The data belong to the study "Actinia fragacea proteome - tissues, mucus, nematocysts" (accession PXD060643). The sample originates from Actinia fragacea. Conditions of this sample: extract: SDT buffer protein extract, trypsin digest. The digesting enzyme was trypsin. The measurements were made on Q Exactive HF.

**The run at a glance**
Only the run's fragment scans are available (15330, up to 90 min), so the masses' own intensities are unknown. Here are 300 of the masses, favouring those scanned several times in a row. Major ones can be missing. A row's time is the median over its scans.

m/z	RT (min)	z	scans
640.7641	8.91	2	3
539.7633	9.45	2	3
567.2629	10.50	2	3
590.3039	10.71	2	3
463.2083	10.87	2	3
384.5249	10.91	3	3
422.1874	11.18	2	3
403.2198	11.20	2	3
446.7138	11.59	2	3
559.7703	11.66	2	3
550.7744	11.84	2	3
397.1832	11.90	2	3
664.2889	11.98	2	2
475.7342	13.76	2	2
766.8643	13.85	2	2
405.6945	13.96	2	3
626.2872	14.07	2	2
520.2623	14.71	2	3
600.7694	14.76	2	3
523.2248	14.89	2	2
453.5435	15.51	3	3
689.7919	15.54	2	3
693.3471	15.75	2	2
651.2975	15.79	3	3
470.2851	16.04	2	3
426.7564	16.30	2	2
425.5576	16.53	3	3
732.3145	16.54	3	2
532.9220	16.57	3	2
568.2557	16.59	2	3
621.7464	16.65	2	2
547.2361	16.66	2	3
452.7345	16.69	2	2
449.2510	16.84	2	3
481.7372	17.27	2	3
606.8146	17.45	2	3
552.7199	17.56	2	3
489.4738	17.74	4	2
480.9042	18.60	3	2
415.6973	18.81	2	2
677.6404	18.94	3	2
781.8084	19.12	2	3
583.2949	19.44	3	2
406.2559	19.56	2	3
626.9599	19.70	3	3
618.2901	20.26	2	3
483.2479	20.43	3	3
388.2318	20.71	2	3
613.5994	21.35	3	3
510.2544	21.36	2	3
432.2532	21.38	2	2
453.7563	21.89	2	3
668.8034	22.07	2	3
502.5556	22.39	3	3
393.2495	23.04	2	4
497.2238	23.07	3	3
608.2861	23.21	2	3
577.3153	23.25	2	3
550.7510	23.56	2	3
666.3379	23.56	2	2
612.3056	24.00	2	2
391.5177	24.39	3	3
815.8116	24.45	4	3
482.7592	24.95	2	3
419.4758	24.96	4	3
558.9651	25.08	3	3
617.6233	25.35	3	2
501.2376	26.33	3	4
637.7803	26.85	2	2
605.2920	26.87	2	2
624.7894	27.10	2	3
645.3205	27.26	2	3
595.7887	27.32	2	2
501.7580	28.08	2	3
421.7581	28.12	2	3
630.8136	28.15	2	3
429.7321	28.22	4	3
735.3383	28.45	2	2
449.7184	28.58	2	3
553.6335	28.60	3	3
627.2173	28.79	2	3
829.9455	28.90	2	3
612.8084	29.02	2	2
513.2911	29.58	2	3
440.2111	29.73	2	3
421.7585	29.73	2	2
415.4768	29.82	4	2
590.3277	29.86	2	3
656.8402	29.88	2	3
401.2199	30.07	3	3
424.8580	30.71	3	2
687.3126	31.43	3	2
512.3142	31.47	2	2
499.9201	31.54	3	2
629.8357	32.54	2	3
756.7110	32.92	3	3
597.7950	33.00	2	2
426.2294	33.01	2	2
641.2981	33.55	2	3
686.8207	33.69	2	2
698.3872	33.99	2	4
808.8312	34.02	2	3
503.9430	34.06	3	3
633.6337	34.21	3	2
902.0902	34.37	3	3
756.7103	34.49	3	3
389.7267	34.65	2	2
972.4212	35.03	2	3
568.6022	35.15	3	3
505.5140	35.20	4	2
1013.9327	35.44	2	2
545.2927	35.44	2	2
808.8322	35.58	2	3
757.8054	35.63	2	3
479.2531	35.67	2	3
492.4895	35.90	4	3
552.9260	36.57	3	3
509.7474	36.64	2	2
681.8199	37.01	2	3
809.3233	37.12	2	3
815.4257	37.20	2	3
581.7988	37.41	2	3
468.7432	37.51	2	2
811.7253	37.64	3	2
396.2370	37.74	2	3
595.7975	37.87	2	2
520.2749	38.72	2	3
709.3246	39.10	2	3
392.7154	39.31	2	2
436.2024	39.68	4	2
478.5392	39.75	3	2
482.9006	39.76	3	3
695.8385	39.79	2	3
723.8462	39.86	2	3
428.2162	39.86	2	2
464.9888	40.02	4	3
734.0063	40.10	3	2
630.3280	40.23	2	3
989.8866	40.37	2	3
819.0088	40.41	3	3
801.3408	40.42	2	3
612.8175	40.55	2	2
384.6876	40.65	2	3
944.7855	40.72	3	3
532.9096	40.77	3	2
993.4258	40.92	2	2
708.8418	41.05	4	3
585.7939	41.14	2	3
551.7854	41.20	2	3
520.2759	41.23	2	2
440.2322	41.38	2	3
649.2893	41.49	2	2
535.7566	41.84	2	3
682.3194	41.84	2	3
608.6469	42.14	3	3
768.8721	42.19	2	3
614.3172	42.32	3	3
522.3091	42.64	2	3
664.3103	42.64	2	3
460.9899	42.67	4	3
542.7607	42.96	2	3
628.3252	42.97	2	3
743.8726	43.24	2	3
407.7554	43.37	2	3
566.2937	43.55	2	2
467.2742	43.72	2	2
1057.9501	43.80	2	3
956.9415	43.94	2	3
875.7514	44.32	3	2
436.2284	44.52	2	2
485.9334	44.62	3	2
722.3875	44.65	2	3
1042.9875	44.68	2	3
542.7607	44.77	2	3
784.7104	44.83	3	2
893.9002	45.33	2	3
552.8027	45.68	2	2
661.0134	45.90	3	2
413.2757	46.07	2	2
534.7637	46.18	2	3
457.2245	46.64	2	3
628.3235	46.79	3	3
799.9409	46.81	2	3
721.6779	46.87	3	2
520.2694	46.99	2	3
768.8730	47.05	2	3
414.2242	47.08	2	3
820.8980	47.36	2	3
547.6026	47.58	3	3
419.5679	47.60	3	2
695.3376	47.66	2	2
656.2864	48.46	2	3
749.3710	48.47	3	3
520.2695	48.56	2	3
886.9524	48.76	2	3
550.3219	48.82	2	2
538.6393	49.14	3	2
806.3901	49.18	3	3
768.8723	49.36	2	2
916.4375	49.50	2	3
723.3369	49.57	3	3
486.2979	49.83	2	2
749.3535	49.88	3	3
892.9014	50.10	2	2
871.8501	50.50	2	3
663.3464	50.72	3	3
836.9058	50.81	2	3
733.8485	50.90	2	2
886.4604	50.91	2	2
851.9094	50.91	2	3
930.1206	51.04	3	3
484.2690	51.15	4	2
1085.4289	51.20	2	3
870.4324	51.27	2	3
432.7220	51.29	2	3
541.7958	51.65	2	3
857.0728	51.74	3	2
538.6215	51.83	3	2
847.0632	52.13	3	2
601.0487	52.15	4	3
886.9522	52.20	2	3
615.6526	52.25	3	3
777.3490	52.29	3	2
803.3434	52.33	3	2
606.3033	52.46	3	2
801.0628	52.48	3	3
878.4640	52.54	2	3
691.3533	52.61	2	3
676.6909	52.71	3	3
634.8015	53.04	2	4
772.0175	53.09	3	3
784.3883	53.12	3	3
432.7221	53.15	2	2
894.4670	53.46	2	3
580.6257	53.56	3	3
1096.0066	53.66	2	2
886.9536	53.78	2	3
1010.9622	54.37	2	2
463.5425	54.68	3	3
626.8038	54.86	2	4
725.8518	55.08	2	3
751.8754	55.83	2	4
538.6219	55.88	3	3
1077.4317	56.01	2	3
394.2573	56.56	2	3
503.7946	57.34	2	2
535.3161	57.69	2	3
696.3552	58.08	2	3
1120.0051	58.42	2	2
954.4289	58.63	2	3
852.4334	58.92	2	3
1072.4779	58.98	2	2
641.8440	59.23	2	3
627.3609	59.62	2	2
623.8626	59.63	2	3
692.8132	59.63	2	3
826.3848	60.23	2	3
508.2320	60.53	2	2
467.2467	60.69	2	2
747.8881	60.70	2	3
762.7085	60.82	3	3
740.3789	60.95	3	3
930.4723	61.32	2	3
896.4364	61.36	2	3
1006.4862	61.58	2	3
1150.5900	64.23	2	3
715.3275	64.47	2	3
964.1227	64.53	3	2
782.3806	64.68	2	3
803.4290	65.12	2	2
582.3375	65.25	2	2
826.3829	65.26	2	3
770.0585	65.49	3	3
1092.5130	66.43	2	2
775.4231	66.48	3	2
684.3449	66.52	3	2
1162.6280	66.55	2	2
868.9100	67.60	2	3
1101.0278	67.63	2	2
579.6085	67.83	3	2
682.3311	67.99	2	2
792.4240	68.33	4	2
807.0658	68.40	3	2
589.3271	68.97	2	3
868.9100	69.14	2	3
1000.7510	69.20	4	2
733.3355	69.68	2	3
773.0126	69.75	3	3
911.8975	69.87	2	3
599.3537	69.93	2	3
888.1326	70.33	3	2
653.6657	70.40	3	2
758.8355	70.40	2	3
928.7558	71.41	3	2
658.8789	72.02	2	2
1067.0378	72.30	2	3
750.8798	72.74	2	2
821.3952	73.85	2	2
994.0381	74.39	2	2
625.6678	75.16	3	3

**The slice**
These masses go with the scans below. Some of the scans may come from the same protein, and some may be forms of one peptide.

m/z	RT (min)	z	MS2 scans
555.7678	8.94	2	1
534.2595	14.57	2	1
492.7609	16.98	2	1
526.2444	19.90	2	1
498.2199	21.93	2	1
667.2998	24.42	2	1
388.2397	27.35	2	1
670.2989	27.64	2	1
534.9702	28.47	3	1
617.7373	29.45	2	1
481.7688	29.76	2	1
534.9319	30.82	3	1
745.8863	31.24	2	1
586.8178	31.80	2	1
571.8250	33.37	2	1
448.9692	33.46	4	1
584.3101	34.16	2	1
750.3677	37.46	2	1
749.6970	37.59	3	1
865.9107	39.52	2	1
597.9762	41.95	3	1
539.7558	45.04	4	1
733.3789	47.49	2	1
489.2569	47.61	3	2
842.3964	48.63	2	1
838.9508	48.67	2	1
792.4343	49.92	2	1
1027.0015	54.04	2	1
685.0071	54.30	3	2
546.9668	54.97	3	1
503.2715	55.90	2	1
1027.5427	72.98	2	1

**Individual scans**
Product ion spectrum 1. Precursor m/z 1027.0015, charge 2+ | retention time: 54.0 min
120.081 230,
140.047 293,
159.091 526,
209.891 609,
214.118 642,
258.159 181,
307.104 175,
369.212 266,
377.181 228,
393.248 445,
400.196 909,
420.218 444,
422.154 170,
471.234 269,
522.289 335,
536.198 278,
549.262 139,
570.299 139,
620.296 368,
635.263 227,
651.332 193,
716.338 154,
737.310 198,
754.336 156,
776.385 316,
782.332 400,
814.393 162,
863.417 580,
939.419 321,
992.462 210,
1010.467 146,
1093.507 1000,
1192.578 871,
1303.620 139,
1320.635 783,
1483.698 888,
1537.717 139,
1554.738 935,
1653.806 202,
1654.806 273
Peptide call: VNWVAYQVTESGVAEGSTR
Confidence: 99%
From: Uncharacterized protein LOC116293127 (LOC116293127, A0A6P8HN24, Actinia tenebrosa)
What each peak is:
  159.091 imm W
  214.118 b2
  400.196 b3
  420.218 y4
  471.234 internal-NWVA
  549.262 y5
  570.299 b5
  620.296 y6
  716.338 b6-NH3
  776.385 y8
  863.417 y9
  992.462 y10
  1093.507 y11
  1192.578 y12
  1320.635 y13
  1483.698 y14
  1537.717 y15-NH3
  1554.738 y15
  1653.806 y16
  1654.806 y16 M+1

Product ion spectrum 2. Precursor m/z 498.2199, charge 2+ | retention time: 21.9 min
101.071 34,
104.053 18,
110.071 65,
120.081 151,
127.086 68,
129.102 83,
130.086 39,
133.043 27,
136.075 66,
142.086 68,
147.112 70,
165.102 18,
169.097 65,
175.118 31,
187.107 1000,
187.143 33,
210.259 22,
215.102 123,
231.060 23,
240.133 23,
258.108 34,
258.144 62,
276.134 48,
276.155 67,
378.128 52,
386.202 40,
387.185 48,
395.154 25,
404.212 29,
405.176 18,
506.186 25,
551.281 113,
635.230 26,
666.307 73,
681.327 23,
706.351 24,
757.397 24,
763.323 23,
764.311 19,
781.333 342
Peptide call: DVDDFQEK
Confidence: 99%
From: Tetraspanin (LOC116293847, A0A6P8HND0, Actinia tenebrosa)
What each peak is:
  101.071 imm Q
  120.081 imm F
  129.102 y1-H2O
  130.086 y1-NH3
  147.112 y1
  187.107 a2
  215.102 b2
  231.060 internal-DD
  258.108 internal-QE
  258.144 y2-H2O
  276.134 internal-FQ
  276.155 y2
  378.128 internal-DDF
  386.202 y3-H2O
  387.185 y3-NH3
  404.212 y3
  405.176 internal-FQE
  506.186 internal-DDFQ
  551.281 y4
  666.307 y5
  763.323 y6-H2O
  764.311 y6-NH3
  781.333 y6

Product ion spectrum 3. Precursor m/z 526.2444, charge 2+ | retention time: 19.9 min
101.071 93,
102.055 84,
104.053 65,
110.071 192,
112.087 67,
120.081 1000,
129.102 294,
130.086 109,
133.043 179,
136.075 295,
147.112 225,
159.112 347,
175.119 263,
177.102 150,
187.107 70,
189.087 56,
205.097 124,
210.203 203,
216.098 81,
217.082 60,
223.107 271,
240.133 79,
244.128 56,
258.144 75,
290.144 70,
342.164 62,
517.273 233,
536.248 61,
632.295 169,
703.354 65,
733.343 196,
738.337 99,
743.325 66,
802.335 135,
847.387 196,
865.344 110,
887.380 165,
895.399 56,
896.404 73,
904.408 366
Peptide call: FGNTDNLDR
Confidence: 99%
From: Transforming acidic coiled-coil-containing protein 3-like (LOC116291270, A0A6P8HD01, Actinia tenebrosa)
What each peak is:
  112.087 imm R-NH3
  120.081 imm F
  175.119 y1
  177.102 a2
  189.087 internal-TD-CO
  205.097 b2
  216.098 internal-NT
  217.082 internal-TD
  290.144 y2
  517.273 y4
  632.295 y5
  733.343 y6
  847.387 y7
  887.380 y8-NH3
  904.408 y8

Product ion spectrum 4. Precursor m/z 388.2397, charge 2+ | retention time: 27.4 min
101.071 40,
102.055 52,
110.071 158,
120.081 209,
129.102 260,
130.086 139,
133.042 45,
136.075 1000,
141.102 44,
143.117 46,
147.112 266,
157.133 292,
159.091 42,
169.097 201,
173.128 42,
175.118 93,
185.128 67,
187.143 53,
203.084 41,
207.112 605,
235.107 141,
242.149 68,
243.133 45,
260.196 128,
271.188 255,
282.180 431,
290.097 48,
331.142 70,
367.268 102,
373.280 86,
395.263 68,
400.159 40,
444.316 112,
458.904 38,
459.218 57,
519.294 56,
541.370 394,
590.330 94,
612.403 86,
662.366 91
Peptide call: YAPALIK
Confidence: 99%
From: PC3-like endoprotease variant B (LOC116304938, A0A6P8ITN1, Actinia tenebrosa)
What each peak is:
  129.102 y1-H2O
  130.086 y1-NH3
  136.075 imm Y
  141.102 internal-AP-CO
  147.112 y1
  157.133 internal-AL-CO
  169.097 internal-AP
  185.128 internal-AL
  207.112 a2
  235.107 b2
  260.196 y2
  271.188 y5 2+
  282.180 internal-PAL
  373.280 y3
  395.263 internal-PALI
  444.316 y4
  541.370 y5
  612.403 y6

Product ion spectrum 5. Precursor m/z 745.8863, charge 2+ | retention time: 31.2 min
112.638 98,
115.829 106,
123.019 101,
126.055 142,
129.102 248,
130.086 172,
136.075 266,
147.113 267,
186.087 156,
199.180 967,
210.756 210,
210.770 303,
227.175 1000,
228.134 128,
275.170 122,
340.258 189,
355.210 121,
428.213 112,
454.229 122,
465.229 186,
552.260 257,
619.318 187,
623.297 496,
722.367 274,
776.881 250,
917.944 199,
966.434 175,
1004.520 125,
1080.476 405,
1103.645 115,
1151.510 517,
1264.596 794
Peptide call: IILANDEVASSSSGK
Confidence: 99%
From: Titin-like isoform X1 (LOC116300042, A0A6P8IES4, Actinia tenebrosa)
What each peak is:
  129.102 y1-H2O
  130.086 y1-NH3
  147.113 y1
  186.087 internal-AN
  199.180 a2
  227.175 b2
  340.258 b3
  465.229 y5
  552.260 y6
  623.297 y7
  722.367 y8
  966.434 y10
  1080.476 y11
  1151.510 y12
  1264.596 y13

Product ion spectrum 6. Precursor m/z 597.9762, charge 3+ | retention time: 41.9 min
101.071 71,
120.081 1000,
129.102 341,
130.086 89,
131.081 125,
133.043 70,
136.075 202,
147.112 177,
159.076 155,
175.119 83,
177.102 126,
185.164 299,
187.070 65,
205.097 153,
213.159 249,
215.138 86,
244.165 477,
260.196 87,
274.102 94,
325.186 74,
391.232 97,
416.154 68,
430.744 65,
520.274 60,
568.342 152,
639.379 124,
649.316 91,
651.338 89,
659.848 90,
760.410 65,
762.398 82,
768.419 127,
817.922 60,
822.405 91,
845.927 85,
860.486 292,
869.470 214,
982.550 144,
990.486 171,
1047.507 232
Peptide call: TGDSIQDSKPVEQFLK
Confidence: 90%
From: Uncharacterized protein LOC116297793 (LOC116297793, A0A6P8IB26, Actinia tenebrosa)
What each peak is:
  101.071 imm Q
  120.081 imm F
  129.102 y1-H2O
  130.086 y1-NH3
  131.081 a2
  147.112 y1
  159.076 b2
  260.196 y2
  274.102 b3
  430.744 y7 2+
  651.338 y11-NH3 2+
  659.848 y11 2+
  845.927 y15 2+
  860.486 y7
Looks chimeric with: FGGGNLEEFPK (2+), giving b2 205.097, y2 244.165, y3 391.232, y4 520.274, y5 649.316, y6 762.398, y9 990.486, y10 1047.507

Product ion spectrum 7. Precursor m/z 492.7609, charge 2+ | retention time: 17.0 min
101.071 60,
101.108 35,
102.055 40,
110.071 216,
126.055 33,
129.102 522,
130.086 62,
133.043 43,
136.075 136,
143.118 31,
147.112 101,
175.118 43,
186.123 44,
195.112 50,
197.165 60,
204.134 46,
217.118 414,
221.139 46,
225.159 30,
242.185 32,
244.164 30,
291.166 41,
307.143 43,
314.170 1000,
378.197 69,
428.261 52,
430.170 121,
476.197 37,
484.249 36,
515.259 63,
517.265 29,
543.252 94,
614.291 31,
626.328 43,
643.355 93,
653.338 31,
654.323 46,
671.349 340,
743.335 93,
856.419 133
Peptide call: KIEYHPPT
Confidence: 99%
From: C-type mannose receptor 2-like (LOC116298774, A0A6P8IC09, Actinia tenebrosa)
What each peak is:
  101.108 a1
  102.055 y1-H2O
  110.071 imm H
  136.075 imm Y
  195.112 internal-PP
  217.118 y2
  225.159 b2-NH3
  242.185 b2
  314.170 y3
  430.170 internal-EYH
  484.249 prec-NH3 2+
  517.265 b4-NH3
  543.252 internal-IEYH
  614.291 y5
  643.355 a5
  653.338 b5-H2O
  654.323 b5-NH3
  671.349 b5
  743.335 y6
  856.419 y7

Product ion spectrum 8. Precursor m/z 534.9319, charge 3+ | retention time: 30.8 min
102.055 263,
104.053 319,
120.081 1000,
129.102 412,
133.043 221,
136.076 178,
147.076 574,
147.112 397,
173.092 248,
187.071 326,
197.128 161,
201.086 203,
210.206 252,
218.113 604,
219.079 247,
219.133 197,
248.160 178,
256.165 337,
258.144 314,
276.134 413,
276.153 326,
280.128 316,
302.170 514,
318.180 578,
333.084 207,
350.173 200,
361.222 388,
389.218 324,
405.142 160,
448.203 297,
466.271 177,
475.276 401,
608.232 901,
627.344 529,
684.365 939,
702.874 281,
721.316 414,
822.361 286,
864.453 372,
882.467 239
Peptide call: IRLEDGPTIC(+57.02)GDEK
Confidence: 99%
From: GTP cyclohydrolase 1 feedback regulatory protein (LOC116296973, A0A6P8I8H8, Actinia tenebrosa)
What each peak is:
  102.055 imm E
  129.102 y1-H2O
  133.043 imm C(cam)
  147.112 y1
  258.144 y2-H2O
  276.153 y2
  333.084 internal-C(+57.02)GD
  448.203 y4
  608.232 y5
  627.344 b5
  684.365 b6
  721.316 y6
  822.361 y7
  864.453 b8-H2O
  882.467 b8

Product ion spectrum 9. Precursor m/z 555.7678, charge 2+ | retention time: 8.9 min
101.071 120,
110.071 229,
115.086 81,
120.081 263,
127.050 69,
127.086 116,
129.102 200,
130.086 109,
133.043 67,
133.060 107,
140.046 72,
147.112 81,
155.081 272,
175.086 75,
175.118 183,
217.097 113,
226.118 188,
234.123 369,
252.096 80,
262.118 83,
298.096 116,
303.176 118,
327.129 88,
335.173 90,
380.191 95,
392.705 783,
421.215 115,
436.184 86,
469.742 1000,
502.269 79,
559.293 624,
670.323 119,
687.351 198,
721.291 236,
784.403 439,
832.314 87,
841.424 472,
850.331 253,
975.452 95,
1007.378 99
Peptide call: GDPGPQGAQGAR
Confidence: 99%
From: Collagen alpha-1(I) chain-like (LOC116308258, A0A6P8J9T5, Actinia tenebrosa)
What each peak is:
  101.071 imm Q
  127.086 internal-PG-CO
  155.081 internal-PG
  175.118 y1
  226.118 internal-PQ
  252.096 b3-H2O
  303.176 y3
  327.129 b4
  380.191 internal-PGPQ
  392.705 y8 2+
  421.215 y9 2+
  469.742 y10 2+
  502.269 y5
  559.293 y6
  670.323 y7-NH3
  687.351 y7
  784.403 y8
  841.424 y9

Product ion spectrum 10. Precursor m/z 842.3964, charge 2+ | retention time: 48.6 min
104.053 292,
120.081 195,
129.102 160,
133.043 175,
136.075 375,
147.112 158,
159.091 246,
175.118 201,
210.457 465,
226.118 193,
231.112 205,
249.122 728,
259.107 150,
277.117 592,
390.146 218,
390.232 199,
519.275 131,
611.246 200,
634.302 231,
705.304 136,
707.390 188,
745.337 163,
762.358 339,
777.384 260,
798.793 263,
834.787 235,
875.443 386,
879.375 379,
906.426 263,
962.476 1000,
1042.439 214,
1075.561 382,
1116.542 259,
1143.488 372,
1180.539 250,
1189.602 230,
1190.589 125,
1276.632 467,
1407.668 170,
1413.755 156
Peptide call: EFMSNLSIQDEATAK
Confidence: 99%
From: Flagellar radial spoke protein 2-like (LOC116303235, A0A6P8INH3, Actinia tenebrosa)
What each peak is:
  104.053 imm M
  120.081 imm F
  129.102 y1-H2O
  147.112 y1
  249.122 a2
  259.107 b2-H2O
  277.117 b2
  390.146 b3-H2O
  390.232 y4
  519.275 y5
  634.302 y6
  745.337 y7-NH3
  762.358 y7
  875.443 y8
  962.476 y9
  1075.561 y10
  1189.602 y11
  1276.632 y12
  1407.668 y13

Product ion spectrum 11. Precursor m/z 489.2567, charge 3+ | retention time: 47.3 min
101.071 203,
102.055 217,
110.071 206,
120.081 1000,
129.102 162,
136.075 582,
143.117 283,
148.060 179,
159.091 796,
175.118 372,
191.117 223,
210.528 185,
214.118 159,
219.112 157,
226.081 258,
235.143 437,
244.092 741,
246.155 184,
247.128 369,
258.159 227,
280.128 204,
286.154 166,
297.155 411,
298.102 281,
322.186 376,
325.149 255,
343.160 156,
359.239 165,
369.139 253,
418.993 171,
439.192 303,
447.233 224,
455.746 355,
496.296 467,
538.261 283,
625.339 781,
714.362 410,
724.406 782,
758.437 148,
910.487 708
Peptide call: QDAAAVWVEHIAR
Confidence: 99%
From: Uncharacterized protein LOC116293127 (LOC116293127, A0A6P8HN24, Actinia tenebrosa)
What each peak is:
  101.071 a1
  102.055 imm E
  110.071 imm H
  159.091 imm W
  175.118 y1
  214.118 internal-AAA
  226.081 b2-H2O
  244.092 b2
  246.155 y2
  258.159 internal-VW-CO
  286.154 internal-VW
  298.102 b3-NH3
  322.186 internal-HIA
  359.239 y3
  369.139 b4-NH3
  439.192 b5-H2O
  447.233 y7-NH3 2+
  455.746 y7 2+
  496.296 y4
  538.261 b6-H2O
  625.339 y5
  724.406 y6
  910.487 y7

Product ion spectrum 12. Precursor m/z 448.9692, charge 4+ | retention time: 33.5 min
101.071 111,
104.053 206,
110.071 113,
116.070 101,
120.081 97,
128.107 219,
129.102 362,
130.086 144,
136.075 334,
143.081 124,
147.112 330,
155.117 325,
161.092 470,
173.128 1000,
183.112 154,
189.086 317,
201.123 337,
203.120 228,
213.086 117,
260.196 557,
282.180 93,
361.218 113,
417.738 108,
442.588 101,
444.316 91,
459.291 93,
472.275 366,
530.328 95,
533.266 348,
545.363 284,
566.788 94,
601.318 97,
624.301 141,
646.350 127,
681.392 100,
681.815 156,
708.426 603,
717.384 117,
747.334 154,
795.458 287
Peptide call: VTVMDDGLDHTHPDLK
Confidence: 99%
From: PC3-like endoprotease variant B (LOC116304938, A0A6P8ITN1, Actinia tenebrosa)
What each peak is:
  104.053 imm M
  110.071 imm H
  129.102 y1-H2O
  130.086 y1-NH3
  147.112 y1
  173.128 a2
  183.112 b2-H2O
  201.123 b2
  213.086 internal-PD
  260.196 y2
  282.180 b3-H2O
  472.275 y4
  566.788 y10 2+
  624.301 y11 2+
  681.815 y12 2+
  747.334 y13 2+

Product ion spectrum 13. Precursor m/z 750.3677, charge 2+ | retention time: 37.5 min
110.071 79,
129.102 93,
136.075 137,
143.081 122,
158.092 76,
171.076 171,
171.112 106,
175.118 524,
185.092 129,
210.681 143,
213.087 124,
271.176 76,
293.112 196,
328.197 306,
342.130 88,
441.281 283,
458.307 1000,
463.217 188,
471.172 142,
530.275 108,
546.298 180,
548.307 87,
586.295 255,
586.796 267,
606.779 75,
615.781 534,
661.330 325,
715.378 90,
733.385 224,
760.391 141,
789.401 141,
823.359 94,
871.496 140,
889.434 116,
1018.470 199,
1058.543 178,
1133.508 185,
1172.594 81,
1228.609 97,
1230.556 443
Peptide call: LGVPDEEVDGNVTR
Confidence: 99%
From: non-specific serine/threonine protein kinase (LOC116303209, A0A6P8INW3, Actinia tenebrosa)
What each peak is:
  158.092 y1-NH3
  171.112 b2
  175.118 y1
  342.130 internal-PDE
  471.172 internal-PDEE
  546.298 y5
  606.779 y11-H2O 2+
  615.781 y11 2+
  661.330 y6
  760.391 y7
  889.434 y8
  1018.470 y9
  1133.508 y10
  1230.556 y11

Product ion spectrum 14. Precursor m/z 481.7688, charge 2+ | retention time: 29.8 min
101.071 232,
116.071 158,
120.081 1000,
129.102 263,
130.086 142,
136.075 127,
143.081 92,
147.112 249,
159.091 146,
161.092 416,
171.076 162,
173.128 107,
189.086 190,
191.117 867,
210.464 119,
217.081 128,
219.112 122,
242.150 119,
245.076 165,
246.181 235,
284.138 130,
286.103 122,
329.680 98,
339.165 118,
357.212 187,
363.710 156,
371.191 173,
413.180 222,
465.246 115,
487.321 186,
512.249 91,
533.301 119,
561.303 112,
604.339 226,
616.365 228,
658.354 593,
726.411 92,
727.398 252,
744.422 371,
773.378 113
Peptide call: AFQELQVK
Confidence: 99%
From: Prefoldin subunit 1-like (LOC116288564, A0A6P8H4F3, Actinia tenebrosa)
What each peak is:
  101.071 imm Q
  120.081 imm F
  129.102 y1-H2O
  130.086 y1-NH3
  147.112 y1
  191.117 a2
  219.112 b2
  242.150 internal-LQ
  246.181 y2
  357.212 y3-NH3
  363.710 y6-H2O 2+
  371.191 internal-QEL
  487.321 y4
  616.365 y5
  726.411 y6-H2O
  727.398 y6-NH3
  744.422 y6

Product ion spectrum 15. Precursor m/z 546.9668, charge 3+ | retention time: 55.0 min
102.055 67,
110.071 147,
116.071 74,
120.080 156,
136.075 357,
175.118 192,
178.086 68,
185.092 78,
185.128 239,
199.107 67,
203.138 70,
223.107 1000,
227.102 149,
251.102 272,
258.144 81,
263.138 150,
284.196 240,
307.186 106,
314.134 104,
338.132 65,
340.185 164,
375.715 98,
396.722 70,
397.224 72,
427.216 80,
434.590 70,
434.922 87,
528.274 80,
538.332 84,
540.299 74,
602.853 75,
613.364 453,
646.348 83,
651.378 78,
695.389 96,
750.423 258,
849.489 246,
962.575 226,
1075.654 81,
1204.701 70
Peptide call: SYSPELIVHPLLDR
Confidence: 99%
From: ATP-dependent (S)-NAD(P)H-hydrate dehydratase (LOC116304332, A0A6P8ISN3, Actinia tenebrosa)
What each peak is:
  102.055 imm E
  110.071 imm H
  136.075 imm Y
  175.118 y1
  185.092 internal-SP
  199.107 internal-PE-CO
  223.107 a2
  227.102 internal-PE
  251.102 b2
  307.186 y5 2+
  314.134 internal-SPE
  338.132 b3
  340.185 internal-PEL
  375.715 y6 2+
  427.216 internal-SPEL
  434.590 y11 3+
  434.922 y11 3+ M+1
  538.332 y9 2+
  602.853 y10 2+
  613.364 y5
  651.378 y11 2+
  750.423 y6
  849.489 y7
  962.575 y8
  1075.654 y9
  1204.701 y10

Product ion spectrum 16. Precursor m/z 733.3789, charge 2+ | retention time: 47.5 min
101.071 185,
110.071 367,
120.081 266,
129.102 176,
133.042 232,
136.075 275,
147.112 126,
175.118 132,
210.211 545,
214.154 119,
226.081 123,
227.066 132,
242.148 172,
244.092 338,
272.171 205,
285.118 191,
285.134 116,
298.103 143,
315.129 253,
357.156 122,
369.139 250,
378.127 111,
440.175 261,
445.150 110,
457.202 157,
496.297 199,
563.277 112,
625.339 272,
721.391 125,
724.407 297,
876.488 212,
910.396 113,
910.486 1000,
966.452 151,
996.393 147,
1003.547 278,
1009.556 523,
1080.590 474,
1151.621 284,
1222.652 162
The same neutral mass as scan 11, at another charge and at about the same time. Recurring here: scan 11's b2, y1, y4, y5, y6 and y7.
Peptide call: QDAAAVWVEHIAR
Confidence: 99%
From: Uncharacterized protein LOC116293127 (LOC116293127, A0A6P8HN24, Actinia tenebrosa)
What each peak is:
  101.071 a1
  110.071 imm H
  175.118 y1
  226.081 b2-H2O
  227.066 b2-NH3
  242.148 internal-AAV
  244.092 b2
  298.103 b3-NH3
  315.129 b3
  369.139 b4-NH3
  440.175 b5-NH3
  457.202 b5
  496.297 y4
  625.339 y5
  724.407 y6
  910.486 y7
  1009.556 y8
  1080.590 y9
  1151.621 y10

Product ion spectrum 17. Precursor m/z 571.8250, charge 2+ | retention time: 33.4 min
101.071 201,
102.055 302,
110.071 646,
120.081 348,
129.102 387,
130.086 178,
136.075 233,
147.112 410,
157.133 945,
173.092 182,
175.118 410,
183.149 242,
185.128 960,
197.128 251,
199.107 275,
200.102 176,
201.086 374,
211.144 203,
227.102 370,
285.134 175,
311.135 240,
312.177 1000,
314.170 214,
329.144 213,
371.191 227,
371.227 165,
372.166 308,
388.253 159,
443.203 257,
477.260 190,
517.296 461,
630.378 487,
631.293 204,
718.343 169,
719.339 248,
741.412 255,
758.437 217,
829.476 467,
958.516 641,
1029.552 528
Peptide call: no confident match

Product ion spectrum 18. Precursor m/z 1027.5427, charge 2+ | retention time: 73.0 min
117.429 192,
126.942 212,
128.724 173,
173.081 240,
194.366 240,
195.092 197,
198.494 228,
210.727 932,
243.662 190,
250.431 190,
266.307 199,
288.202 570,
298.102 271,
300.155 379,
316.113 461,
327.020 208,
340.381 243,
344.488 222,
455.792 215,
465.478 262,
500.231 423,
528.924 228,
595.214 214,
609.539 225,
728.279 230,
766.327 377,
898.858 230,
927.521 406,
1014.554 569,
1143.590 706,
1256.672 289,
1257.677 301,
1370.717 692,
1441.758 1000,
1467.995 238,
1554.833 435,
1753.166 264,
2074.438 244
Peptide call: EADLAIANLESPLINSDIR
Confidence: 99%
From: Uncharacterized protein LOC116304060 (LOC116304060, A0A6P8IR37, Actinia tenebrosa)
What each peak is:
  288.202 y2
  298.102 b3-H2O
  300.155 internal-ADL
  316.113 b3
  500.231 b5
  927.521 y8
  1014.554 y9
  1143.590 y10
  1256.672 y11
  1257.677 y11 M+1
  1370.717 y12
  1441.758 y13
  1554.833 y14

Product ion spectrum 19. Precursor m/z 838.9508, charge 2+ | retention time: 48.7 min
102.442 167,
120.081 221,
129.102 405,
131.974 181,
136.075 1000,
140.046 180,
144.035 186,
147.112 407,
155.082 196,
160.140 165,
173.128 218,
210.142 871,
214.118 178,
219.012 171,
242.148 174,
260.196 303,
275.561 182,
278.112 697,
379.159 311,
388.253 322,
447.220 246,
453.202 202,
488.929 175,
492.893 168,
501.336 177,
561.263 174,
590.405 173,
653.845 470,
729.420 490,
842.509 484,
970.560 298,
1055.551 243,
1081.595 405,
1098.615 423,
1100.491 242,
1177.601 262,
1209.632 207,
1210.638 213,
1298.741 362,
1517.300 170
Peptide call: YNTSLQQINNLQIK
Confidence: 99%
From: Early endosome antigen 1-like (LOC116305142, A0A6P8IUA8, Actinia tenebrosa)
What each peak is:
  129.102 y1-H2O
  136.075 imm Y
  147.112 y1
  242.148 internal-LQ
  260.196 y2
  278.112 b2
  379.159 b3
  388.253 y3
  501.336 y4
  561.263 b5-H2O
  729.420 y6
  842.509 y7
  970.560 y8
  1081.595 y9-NH3
  1098.615 y9
  1298.741 y11

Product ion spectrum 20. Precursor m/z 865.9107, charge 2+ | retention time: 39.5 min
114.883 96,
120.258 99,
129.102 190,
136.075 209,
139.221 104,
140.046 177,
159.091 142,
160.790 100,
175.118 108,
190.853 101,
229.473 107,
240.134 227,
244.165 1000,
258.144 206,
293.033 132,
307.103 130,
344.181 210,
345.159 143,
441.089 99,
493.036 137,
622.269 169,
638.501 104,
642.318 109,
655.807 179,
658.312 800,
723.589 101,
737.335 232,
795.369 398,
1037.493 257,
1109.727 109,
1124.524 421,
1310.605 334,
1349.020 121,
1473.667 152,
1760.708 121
Peptide call: GTVYWSELHPEEAGR
Confidence: 99%
From: Uncharacterized protein LOC116297910 (LOC116297910, A0A6P8I3Q6, Actinia tenebrosa)
What each peak is:
  136.075 imm Y
  159.091 imm W
  175.118 y1
  240.134 b3-H2O
  258.144 b3
  655.807 y11 2+
  658.312 y6
  737.335 y12 2+
  795.369 y7
  1037.493 y9
  1124.524 y10
  1310.605 y11
  1473.667 y12

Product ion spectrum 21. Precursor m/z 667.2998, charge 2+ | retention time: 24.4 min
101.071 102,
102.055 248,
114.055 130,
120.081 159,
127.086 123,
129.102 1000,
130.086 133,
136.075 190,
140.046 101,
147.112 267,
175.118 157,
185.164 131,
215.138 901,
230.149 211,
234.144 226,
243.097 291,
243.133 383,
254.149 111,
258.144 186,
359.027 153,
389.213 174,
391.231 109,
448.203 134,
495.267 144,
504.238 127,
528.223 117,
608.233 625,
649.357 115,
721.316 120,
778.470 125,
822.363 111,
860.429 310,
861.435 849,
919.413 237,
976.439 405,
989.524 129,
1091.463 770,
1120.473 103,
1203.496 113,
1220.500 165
Relative to scan 8, the neutral mass is about 269.19 Da lighter. Recurring here: that scan's y1, y4, y5, y6 and y7.
Peptide call: LEDGPTIC(+57.02)GDEK
Confidence: 99%
From: GTP cyclohydrolase 1 feedback regulatory protein (LOC116296973, A0A6P8I8H8, Actinia tenebrosa)
What each peak is:
  102.055 imm E
  129.102 y1-H2O
  130.086 y1-NH3
  147.112 y1
  215.138 a2
  243.133 b2
  258.144 y2-H2O
  448.203 y4
  608.233 y5
  721.316 y6
  822.363 y7
  919.413 y8
  976.439 y9
  1091.463 y10
  1220.500 y11

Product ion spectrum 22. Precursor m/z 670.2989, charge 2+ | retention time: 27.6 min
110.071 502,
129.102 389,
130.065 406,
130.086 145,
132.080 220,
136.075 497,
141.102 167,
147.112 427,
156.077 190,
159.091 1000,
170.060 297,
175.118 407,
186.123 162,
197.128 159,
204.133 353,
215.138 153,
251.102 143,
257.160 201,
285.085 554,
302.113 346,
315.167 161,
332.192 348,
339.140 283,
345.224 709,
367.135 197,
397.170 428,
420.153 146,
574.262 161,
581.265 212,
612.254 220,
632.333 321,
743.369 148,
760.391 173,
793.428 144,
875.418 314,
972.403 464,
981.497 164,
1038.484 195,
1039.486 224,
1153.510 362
Peptide call: WDYDQSNVQGK
Confidence: 99%
From: Uncharacterized protein LOC116297793 (LOC116297793, A0A6P8IB26, Actinia tenebrosa)
What each peak is:
  129.102 y1-H2O
  130.086 y1-NH3
  136.075 imm Y
  147.112 y1
  159.091 imm W
  186.123 y2-H2O
  204.133 y2
  302.113 b2
  315.167 y3-NH3
  332.192 y3
  632.333 y6
  743.369 y7-NH3
  760.391 y7
  875.418 y8
  1038.484 y9
  1039.486 y9 M+1
  1153.510 y10

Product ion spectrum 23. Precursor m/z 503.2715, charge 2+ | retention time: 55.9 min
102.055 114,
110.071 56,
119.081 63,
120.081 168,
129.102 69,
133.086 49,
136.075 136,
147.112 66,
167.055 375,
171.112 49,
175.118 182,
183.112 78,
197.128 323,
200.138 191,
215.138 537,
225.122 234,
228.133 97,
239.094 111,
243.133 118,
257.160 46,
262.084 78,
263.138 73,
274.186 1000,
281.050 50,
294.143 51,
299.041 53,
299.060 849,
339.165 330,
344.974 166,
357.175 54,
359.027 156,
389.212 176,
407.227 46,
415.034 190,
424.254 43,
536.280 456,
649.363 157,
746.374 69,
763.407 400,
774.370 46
Peptide call: ELNIFDVR
Confidence: 99%
From: PC3-like endoprotease variant B (LOC116304938, A0A6P8ITN1, Actinia tenebrosa)
What each peak is:
  102.055 a1
  120.081 imm F
  175.118 y1
  200.138 internal-LN-CO
  215.138 a2
  225.122 b2-H2O
  228.133 internal-LN
  243.133 b2
  257.160 y2-NH3
  274.186 y2
  339.165 b3-H2O
  357.175 b3
  389.212 y3
  536.280 y4
  649.363 y5
  746.374 y6-NH3
  763.407 y6

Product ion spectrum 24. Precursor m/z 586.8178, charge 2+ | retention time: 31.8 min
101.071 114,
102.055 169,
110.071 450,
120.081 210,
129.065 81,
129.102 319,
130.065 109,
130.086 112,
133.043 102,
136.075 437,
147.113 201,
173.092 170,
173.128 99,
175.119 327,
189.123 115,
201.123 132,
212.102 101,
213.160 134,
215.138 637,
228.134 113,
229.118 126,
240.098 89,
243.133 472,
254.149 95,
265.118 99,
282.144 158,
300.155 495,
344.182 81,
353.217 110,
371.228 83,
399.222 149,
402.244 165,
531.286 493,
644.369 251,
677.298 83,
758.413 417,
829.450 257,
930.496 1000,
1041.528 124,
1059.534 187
Peptide call: IETANIEINR
Confidence: 99%
From: Transforming acidic coiled-coil-containing protein 3-like (LOC116291270, A0A6P8HD01, Actinia tenebrosa)
What each peak is:
  102.055 imm E
  173.092 internal-TA
  175.119 y1
  215.138 a2
  228.134 internal-NI
  243.133 b2
  344.182 b3
  402.244 y3
  531.286 y4
  644.369 y5
  758.413 y6
  829.450 y7
  930.496 y8
  1041.528 y9-H2O
  1059.534 y9

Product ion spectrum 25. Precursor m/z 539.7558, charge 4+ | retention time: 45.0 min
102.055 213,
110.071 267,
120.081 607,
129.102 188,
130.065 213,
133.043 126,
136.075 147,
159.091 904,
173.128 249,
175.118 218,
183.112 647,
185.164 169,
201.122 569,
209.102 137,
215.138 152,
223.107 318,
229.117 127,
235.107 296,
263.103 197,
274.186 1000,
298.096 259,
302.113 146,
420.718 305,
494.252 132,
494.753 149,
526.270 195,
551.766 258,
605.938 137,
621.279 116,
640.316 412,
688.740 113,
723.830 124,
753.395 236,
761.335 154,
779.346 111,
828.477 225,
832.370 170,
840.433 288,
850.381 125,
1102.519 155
Peptide call: EVIC(+57.02)HASAWDFSINHDVR
Confidence: 99%
From: Angiotensin-converting enzyme (LOC116302489, A0A6P8IMP8, Actinia tenebrosa)
What each peak is:
  102.055 a1
  110.071 imm H
  120.081 imm F
  133.043 imm C(cam)
  159.091 imm W
  175.118 y1
  201.122 a2
  209.102 internal-HA
  229.117 b2
  235.107 internal-FS
  263.103 internal-DF
  274.186 y2
  298.096 internal-C(+57.02)H
  302.113 internal-WD
  420.718 y7 2+
  494.252 y8 2+
  494.753 y8 2+ M+1
  526.270 y4
  551.766 y9 2+
  621.279 b5-H2O
  640.316 y5
  723.830 y12 2+
  753.395 y6
  779.346 b7-H2O
  840.433 y7
  850.381 b8-H2O
  1102.519 y9

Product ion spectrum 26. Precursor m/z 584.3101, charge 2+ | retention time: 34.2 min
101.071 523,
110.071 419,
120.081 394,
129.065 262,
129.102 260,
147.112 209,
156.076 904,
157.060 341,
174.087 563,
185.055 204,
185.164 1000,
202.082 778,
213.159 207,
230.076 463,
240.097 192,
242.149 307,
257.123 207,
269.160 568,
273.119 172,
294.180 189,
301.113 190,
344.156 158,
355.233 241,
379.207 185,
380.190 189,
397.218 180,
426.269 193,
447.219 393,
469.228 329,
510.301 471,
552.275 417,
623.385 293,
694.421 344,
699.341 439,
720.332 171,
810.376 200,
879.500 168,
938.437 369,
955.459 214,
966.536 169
Peptide call: LVQQFGSNFK
Confidence: 99%
From: GTP cyclohydrolase 1 feedback regulatory protein (LOC116296973, A0A6P8I8H8, Actinia tenebrosa)
What each peak is:
  101.071 imm Q
  120.081 imm F
  129.102 y1-H2O
  147.112 y1
  185.164 a2
  213.159 b2
  294.180 y2
  469.228 y8-H2O 2+
  552.275 y5
  699.341 y6
  810.376 y7-NH3
  938.437 y8-NH3
  955.459 y8

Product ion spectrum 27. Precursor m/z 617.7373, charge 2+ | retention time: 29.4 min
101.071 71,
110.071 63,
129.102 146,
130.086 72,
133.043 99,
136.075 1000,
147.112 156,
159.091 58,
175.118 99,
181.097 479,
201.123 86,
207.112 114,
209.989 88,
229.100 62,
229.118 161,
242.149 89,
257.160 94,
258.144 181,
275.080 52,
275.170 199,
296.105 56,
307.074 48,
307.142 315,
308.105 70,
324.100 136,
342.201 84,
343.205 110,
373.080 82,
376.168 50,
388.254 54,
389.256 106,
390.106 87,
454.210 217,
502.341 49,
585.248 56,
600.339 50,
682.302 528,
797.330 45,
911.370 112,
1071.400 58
Peptide call: YC(+57.02)NDPMFC(+57.02)K
Confidence: 99%
From: PC3-like endoprotease variant B (LOC116304938, A0A6P8ITN1, Actinia tenebrosa)
What each peak is:
  129.102 y1-H2O
  130.086 y1-NH3
  133.043 imm C(cam)
  136.075 imm Y
  147.112 y1
  229.100 internal-PM
  275.080 internal-C(+57.02)N
  296.105 a2
  307.142 y2
  308.105 internal-FC(+57.02)
  324.100 b2
  376.168 internal-PMF
  390.106 internal-C(+57.02)ND
  454.210 y3
  585.248 y4
  682.302 y5
  797.330 y6
  911.370 y7
  1071.400 y8

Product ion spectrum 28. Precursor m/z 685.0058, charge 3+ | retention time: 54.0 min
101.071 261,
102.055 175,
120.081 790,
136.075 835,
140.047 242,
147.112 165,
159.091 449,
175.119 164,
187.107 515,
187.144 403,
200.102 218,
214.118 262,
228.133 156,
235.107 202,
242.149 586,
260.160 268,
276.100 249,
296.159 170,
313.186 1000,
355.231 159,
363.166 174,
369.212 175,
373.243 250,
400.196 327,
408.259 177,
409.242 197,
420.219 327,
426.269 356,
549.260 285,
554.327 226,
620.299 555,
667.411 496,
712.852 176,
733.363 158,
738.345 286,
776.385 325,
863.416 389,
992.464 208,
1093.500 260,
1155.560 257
Same neutral mass as scan 1, in a different charge state and at about the same time. The peaks in common include that scan's b3, y4, y5, y6, y8, y9, y10 and y11.
Peptide call: VNWVAYQVTESGVAEGSTR
Confidence: 99%
From: Uncharacterized protein LOC116293127 (LOC116293127, A0A6P8HN24, Actinia tenebrosa)
What each peak is:
  101.071 imm Q
  102.055 imm E
  136.075 imm Y
  159.091 imm W
  175.119 y1
  214.118 b2
  228.133 internal-GVA
  363.166 internal-AYQ
  400.196 b3
  420.219 y4
  549.260 y5
  620.299 y6
  733.363 b6
  776.385 y8
  863.416 y9
  992.464 y10
  1093.500 y11

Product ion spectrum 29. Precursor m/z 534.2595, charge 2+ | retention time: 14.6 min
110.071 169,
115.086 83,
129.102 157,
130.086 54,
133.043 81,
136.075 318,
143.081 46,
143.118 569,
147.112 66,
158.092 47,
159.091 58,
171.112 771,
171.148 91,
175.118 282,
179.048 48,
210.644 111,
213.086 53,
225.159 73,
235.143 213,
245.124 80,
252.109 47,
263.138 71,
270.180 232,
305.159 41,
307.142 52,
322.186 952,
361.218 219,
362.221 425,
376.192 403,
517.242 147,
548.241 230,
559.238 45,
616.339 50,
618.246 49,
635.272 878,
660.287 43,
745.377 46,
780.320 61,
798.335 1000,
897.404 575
Peptide call: AVVYSGDSGGR
Confidence: 99%
From: PC3-like endoprotease variant B (LOC116304938, A0A6P8ITN1, Actinia tenebrosa)
What each peak is:
  136.075 imm Y
  143.118 a2
  158.092 y1-NH3
  171.112 b2
  175.118 y1
  235.143 internal-VY-CO
  263.138 internal-VY
  270.180 b3
  376.192 y4
  548.241 y6
  618.246 y7-NH3
  635.272 y7
  780.320 y8-H2O
  798.335 y8
  897.404 y9

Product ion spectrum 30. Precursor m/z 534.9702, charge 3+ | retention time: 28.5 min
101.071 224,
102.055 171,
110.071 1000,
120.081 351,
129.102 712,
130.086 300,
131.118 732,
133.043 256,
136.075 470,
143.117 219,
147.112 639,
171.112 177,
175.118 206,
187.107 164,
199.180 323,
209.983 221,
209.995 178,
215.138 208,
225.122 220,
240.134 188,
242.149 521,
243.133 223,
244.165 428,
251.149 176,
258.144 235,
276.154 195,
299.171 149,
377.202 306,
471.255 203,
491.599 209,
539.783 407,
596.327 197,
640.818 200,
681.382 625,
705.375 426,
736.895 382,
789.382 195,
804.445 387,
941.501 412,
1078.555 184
Peptide call: no peptide assigned

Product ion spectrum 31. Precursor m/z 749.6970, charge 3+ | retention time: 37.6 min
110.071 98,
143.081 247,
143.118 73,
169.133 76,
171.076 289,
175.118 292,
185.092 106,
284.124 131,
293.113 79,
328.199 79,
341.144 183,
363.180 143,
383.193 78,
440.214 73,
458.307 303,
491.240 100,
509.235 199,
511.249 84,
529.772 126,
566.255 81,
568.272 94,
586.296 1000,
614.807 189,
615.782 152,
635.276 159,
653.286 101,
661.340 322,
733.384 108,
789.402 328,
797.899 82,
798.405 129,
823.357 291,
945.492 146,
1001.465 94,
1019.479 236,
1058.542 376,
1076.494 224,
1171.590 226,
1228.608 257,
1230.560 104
Peptide call: GP(+15.99)P(+15.99)GP(+15.99)AGAP(+15.99)GPVGP(+15.99)P(+15.99)GVQGIQGMR
Confidence: 70%
From: Collagen alpha-1(I) chain-like (LOC116308258, A0A6P8J9T5, Actinia tenebrosa), if the peptide is right
What each peak is:
  143.081 a2
  171.076 b2
  175.118 y1
  185.092 internal-P(+15.99)A
  284.124 b3
  341.144 b4
  363.180 y3
  383.193 internal-VGP(+15.99)P(+15.99)
  491.240 y4
  511.249 internal-P(+15.99)P(+15.99)GVQ
  529.772 y10 2+
  568.272 internal-P(+15.99)P(+15.99)GVQG
  586.296 y11 2+
  614.807 y12 2+
  635.276 b8-H2O
  653.286 b8
  661.340 y6
  789.402 y7
  797.899 y16 2+
  798.405 y16 2+ M+1
  823.357 b10
  945.492 y9
  1001.465 b12-H2O
  1019.479 b12
  1058.542 y10
  1076.494 b13
  1171.590 y11
  1228.608 y12

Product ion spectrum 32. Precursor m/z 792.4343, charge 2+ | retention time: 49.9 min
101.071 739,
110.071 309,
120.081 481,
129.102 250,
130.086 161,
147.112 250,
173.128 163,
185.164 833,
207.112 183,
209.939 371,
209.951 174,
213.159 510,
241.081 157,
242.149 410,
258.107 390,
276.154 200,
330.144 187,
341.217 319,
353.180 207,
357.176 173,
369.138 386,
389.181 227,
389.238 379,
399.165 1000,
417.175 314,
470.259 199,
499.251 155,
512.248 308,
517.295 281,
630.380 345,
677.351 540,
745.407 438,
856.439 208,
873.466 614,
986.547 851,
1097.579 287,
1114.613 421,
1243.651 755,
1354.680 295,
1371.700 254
Peptide call: VLQEQLQDLQLEK
Confidence: 99%
From: Dynactin subunit 2-B-like (LOC116301145, A0A6P8IH23, Actinia tenebrosa)
What each peak is:
  101.071 imm Q
  129.102 y1-H2O
  130.086 y1-NH3
  147.112 y1
  185.164 a2
  213.159 b2
  242.149 internal-LQ
  258.107 internal-QE
  276.154 y2
  341.217 b3
  357.176 internal-LQD
  389.238 y3
  470.259 b4
  499.251 internal-LQEQ
  517.295 y4
  630.380 y5
  677.351 y11-H2O 2+
  745.407 y6
  856.439 y7-NH3
  873.466 y7
  986.547 y8
  1097.579 y9-NH3
  1114.613 y9
  1243.651 y10
  1354.680 y11-NH3
  1371.700 y11

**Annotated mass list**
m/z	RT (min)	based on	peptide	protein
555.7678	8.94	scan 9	GDPGPQGAQGAR	Collagen alpha-1(I) chain-like (A0A6P8J9T5)
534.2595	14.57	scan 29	AVVYSGDSGGR	PC3-like endoprotease variant B (A0A6P8ITN1)
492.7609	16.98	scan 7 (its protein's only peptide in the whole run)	KIEYHPPT	C-type mannose receptor 2-like (A0A6P8IC09) (rests on one peptide)
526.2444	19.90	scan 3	FGNTDNLDR	Transforming acidic coiled-coil-containing protein 3-like (A0A6P8HD01)
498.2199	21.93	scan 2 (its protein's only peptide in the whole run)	DVDDFQEK	Tetraspanin (A0A6P8HND0) (rests on one peptide)
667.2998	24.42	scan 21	LEDGPTIC(+57.02)GDEK	GTP cyclohydrolase 1 feedback regulatory protein (A0A6P8I8H8)
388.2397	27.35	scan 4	YAPALIK	PC3-like endoprotease variant B (A0A6P8ITN1)
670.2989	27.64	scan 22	WDYDQSNVQGK	Uncharacterized protein LOC116297793 (A0A6P8IB26)
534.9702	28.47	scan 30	unknown	-
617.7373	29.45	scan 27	YC(+57.02)NDPMFC(+57.02)K	PC3-like endoprotease variant B (A0A6P8ITN1)
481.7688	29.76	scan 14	AFQELQVK	Prefoldin subunit 1-like (A0A6P8H4F3)
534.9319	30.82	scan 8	IRLEDGPTIC(+57.02)GDEK	GTP cyclohydrolase 1 feedback regulatory protein (A0A6P8I8H8)
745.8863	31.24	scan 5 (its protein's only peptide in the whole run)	IILANDEVASSSSGK	Titin-like isoform X1 (A0A6P8IES4) (rests on one peptide)
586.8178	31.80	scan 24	IETANIEINR	Transforming acidic coiled-coil-containing protein 3-like (A0A6P8HD01)
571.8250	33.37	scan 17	unknown	-
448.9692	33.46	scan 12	VTVMDDGLDHTHPDLK	PC3-like endoprotease variant B (A0A6P8ITN1)
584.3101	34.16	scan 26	LVQQFGSNFK	GTP cyclohydrolase 1 feedback regulatory protein (A0A6P8I8H8)
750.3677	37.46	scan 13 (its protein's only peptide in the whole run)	LGVPDEEVDGNVTR	non-specific serine/threonine protein kinase (A0A6P8INW3) (rests on one peptide)
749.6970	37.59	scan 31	GP(+15.99)P(+15.99)GP(+15.99)AGAP(+15.99)GPVGP(+15.99)P(+15.99)GVQGIQGMR (uncertain)	Collagen alpha-1(I) chain-like (A0A6P8J9T5), if the peptide is right
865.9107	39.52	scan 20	GTVYWSELHPEEAGR	Uncharacterized protein LOC116297910 (A0A6P8I3Q6)
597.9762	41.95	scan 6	TGDSIQDSKPVEQFLK	Uncharacterized protein LOC116297793 (A0A6P8IB26)
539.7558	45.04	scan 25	EVIC(+57.02)HASAWDFSINHDVR	Angiotensin-converting enzyme (A0A6P8IMP8)
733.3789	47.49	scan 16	QDAAAVWVEHIAR	Uncharacterized protein LOC116293127 (A0A6P8HN24)
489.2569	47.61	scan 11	QDAAAVWVEHIAR	Uncharacterized protein LOC116293127 (A0A6P8HN24)
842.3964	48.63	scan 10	EFMSNLSIQDEATAK	Flagellar radial spoke protein 2-like (A0A6P8INH3)
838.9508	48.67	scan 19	YNTSLQQINNLQIK	Early endosome antigen 1-like (A0A6P8IUA8)
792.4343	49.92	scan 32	VLQEQLQDLQLEK	Dynactin subunit 2-B-like (A0A6P8IH23)
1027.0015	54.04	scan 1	VNWVAYQVTESGVAEGSTR	Uncharacterized protein LOC116293127 (A0A6P8HN24)
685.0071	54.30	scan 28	VNWVAYQVTESGVAEGSTR	Uncharacterized protein LOC116293127 (A0A6P8HN24)
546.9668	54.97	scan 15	SYSPELIVHPLLDR	ATP-dependent (S)-NAD(P)H-hydrate dehydratase (A0A6P8ISN3)
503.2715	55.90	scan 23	ELNIFDVR	PC3-like endoprotease variant B (A0A6P8ITN1)
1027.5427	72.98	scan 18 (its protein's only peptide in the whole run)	EADLAIANLESPLINSDIR	Uncharacterized protein LOC116304060 (A0A6P8IR37) (rests on one peptide)

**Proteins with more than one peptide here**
- Scans 1, 11, 16 and 28: 2 peptides of Uncharacterized protein LOC116293127 (LOC116293127, A0A6P8HN24, Actinia tenebrosa). These scans cover residues 100-118 and 156-168 of its 1161 residues.
- Scans 3 and 24: 2 peptides of Transforming acidic coiled-coil-containing protein 3-like (LOC116291270, A0A6P8HD01, Actinia tenebrosa). These scans cover residues 509-517 and 801-810 of its 865 residues.
- Scans 4, 12, 23, 27 and 29: 5 peptides of PC3-like endoprotease variant B (LOC116304938, A0A6P8ITN1, Actinia tenebrosa). These scans cover residues 133-141, 176-191, 363-373, 459-465 and 669-676 of its 695 residues.
- Scans 6 and 22: 2 peptides of Uncharacterized protein LOC116297793 (LOC116297793, A0A6P8IB26, Actinia tenebrosa). These scans cover residues 47-62 and 296-306 of its 865 residues.
- Scans 8, 21 and 26: 3 peptides of GTP cyclohydrolase 1 feedback regulatory protein (LOC116296973, A0A6P8I8H8, Actinia tenebrosa). These scans cover residues 10-23 and 36-45 of its 85 residues.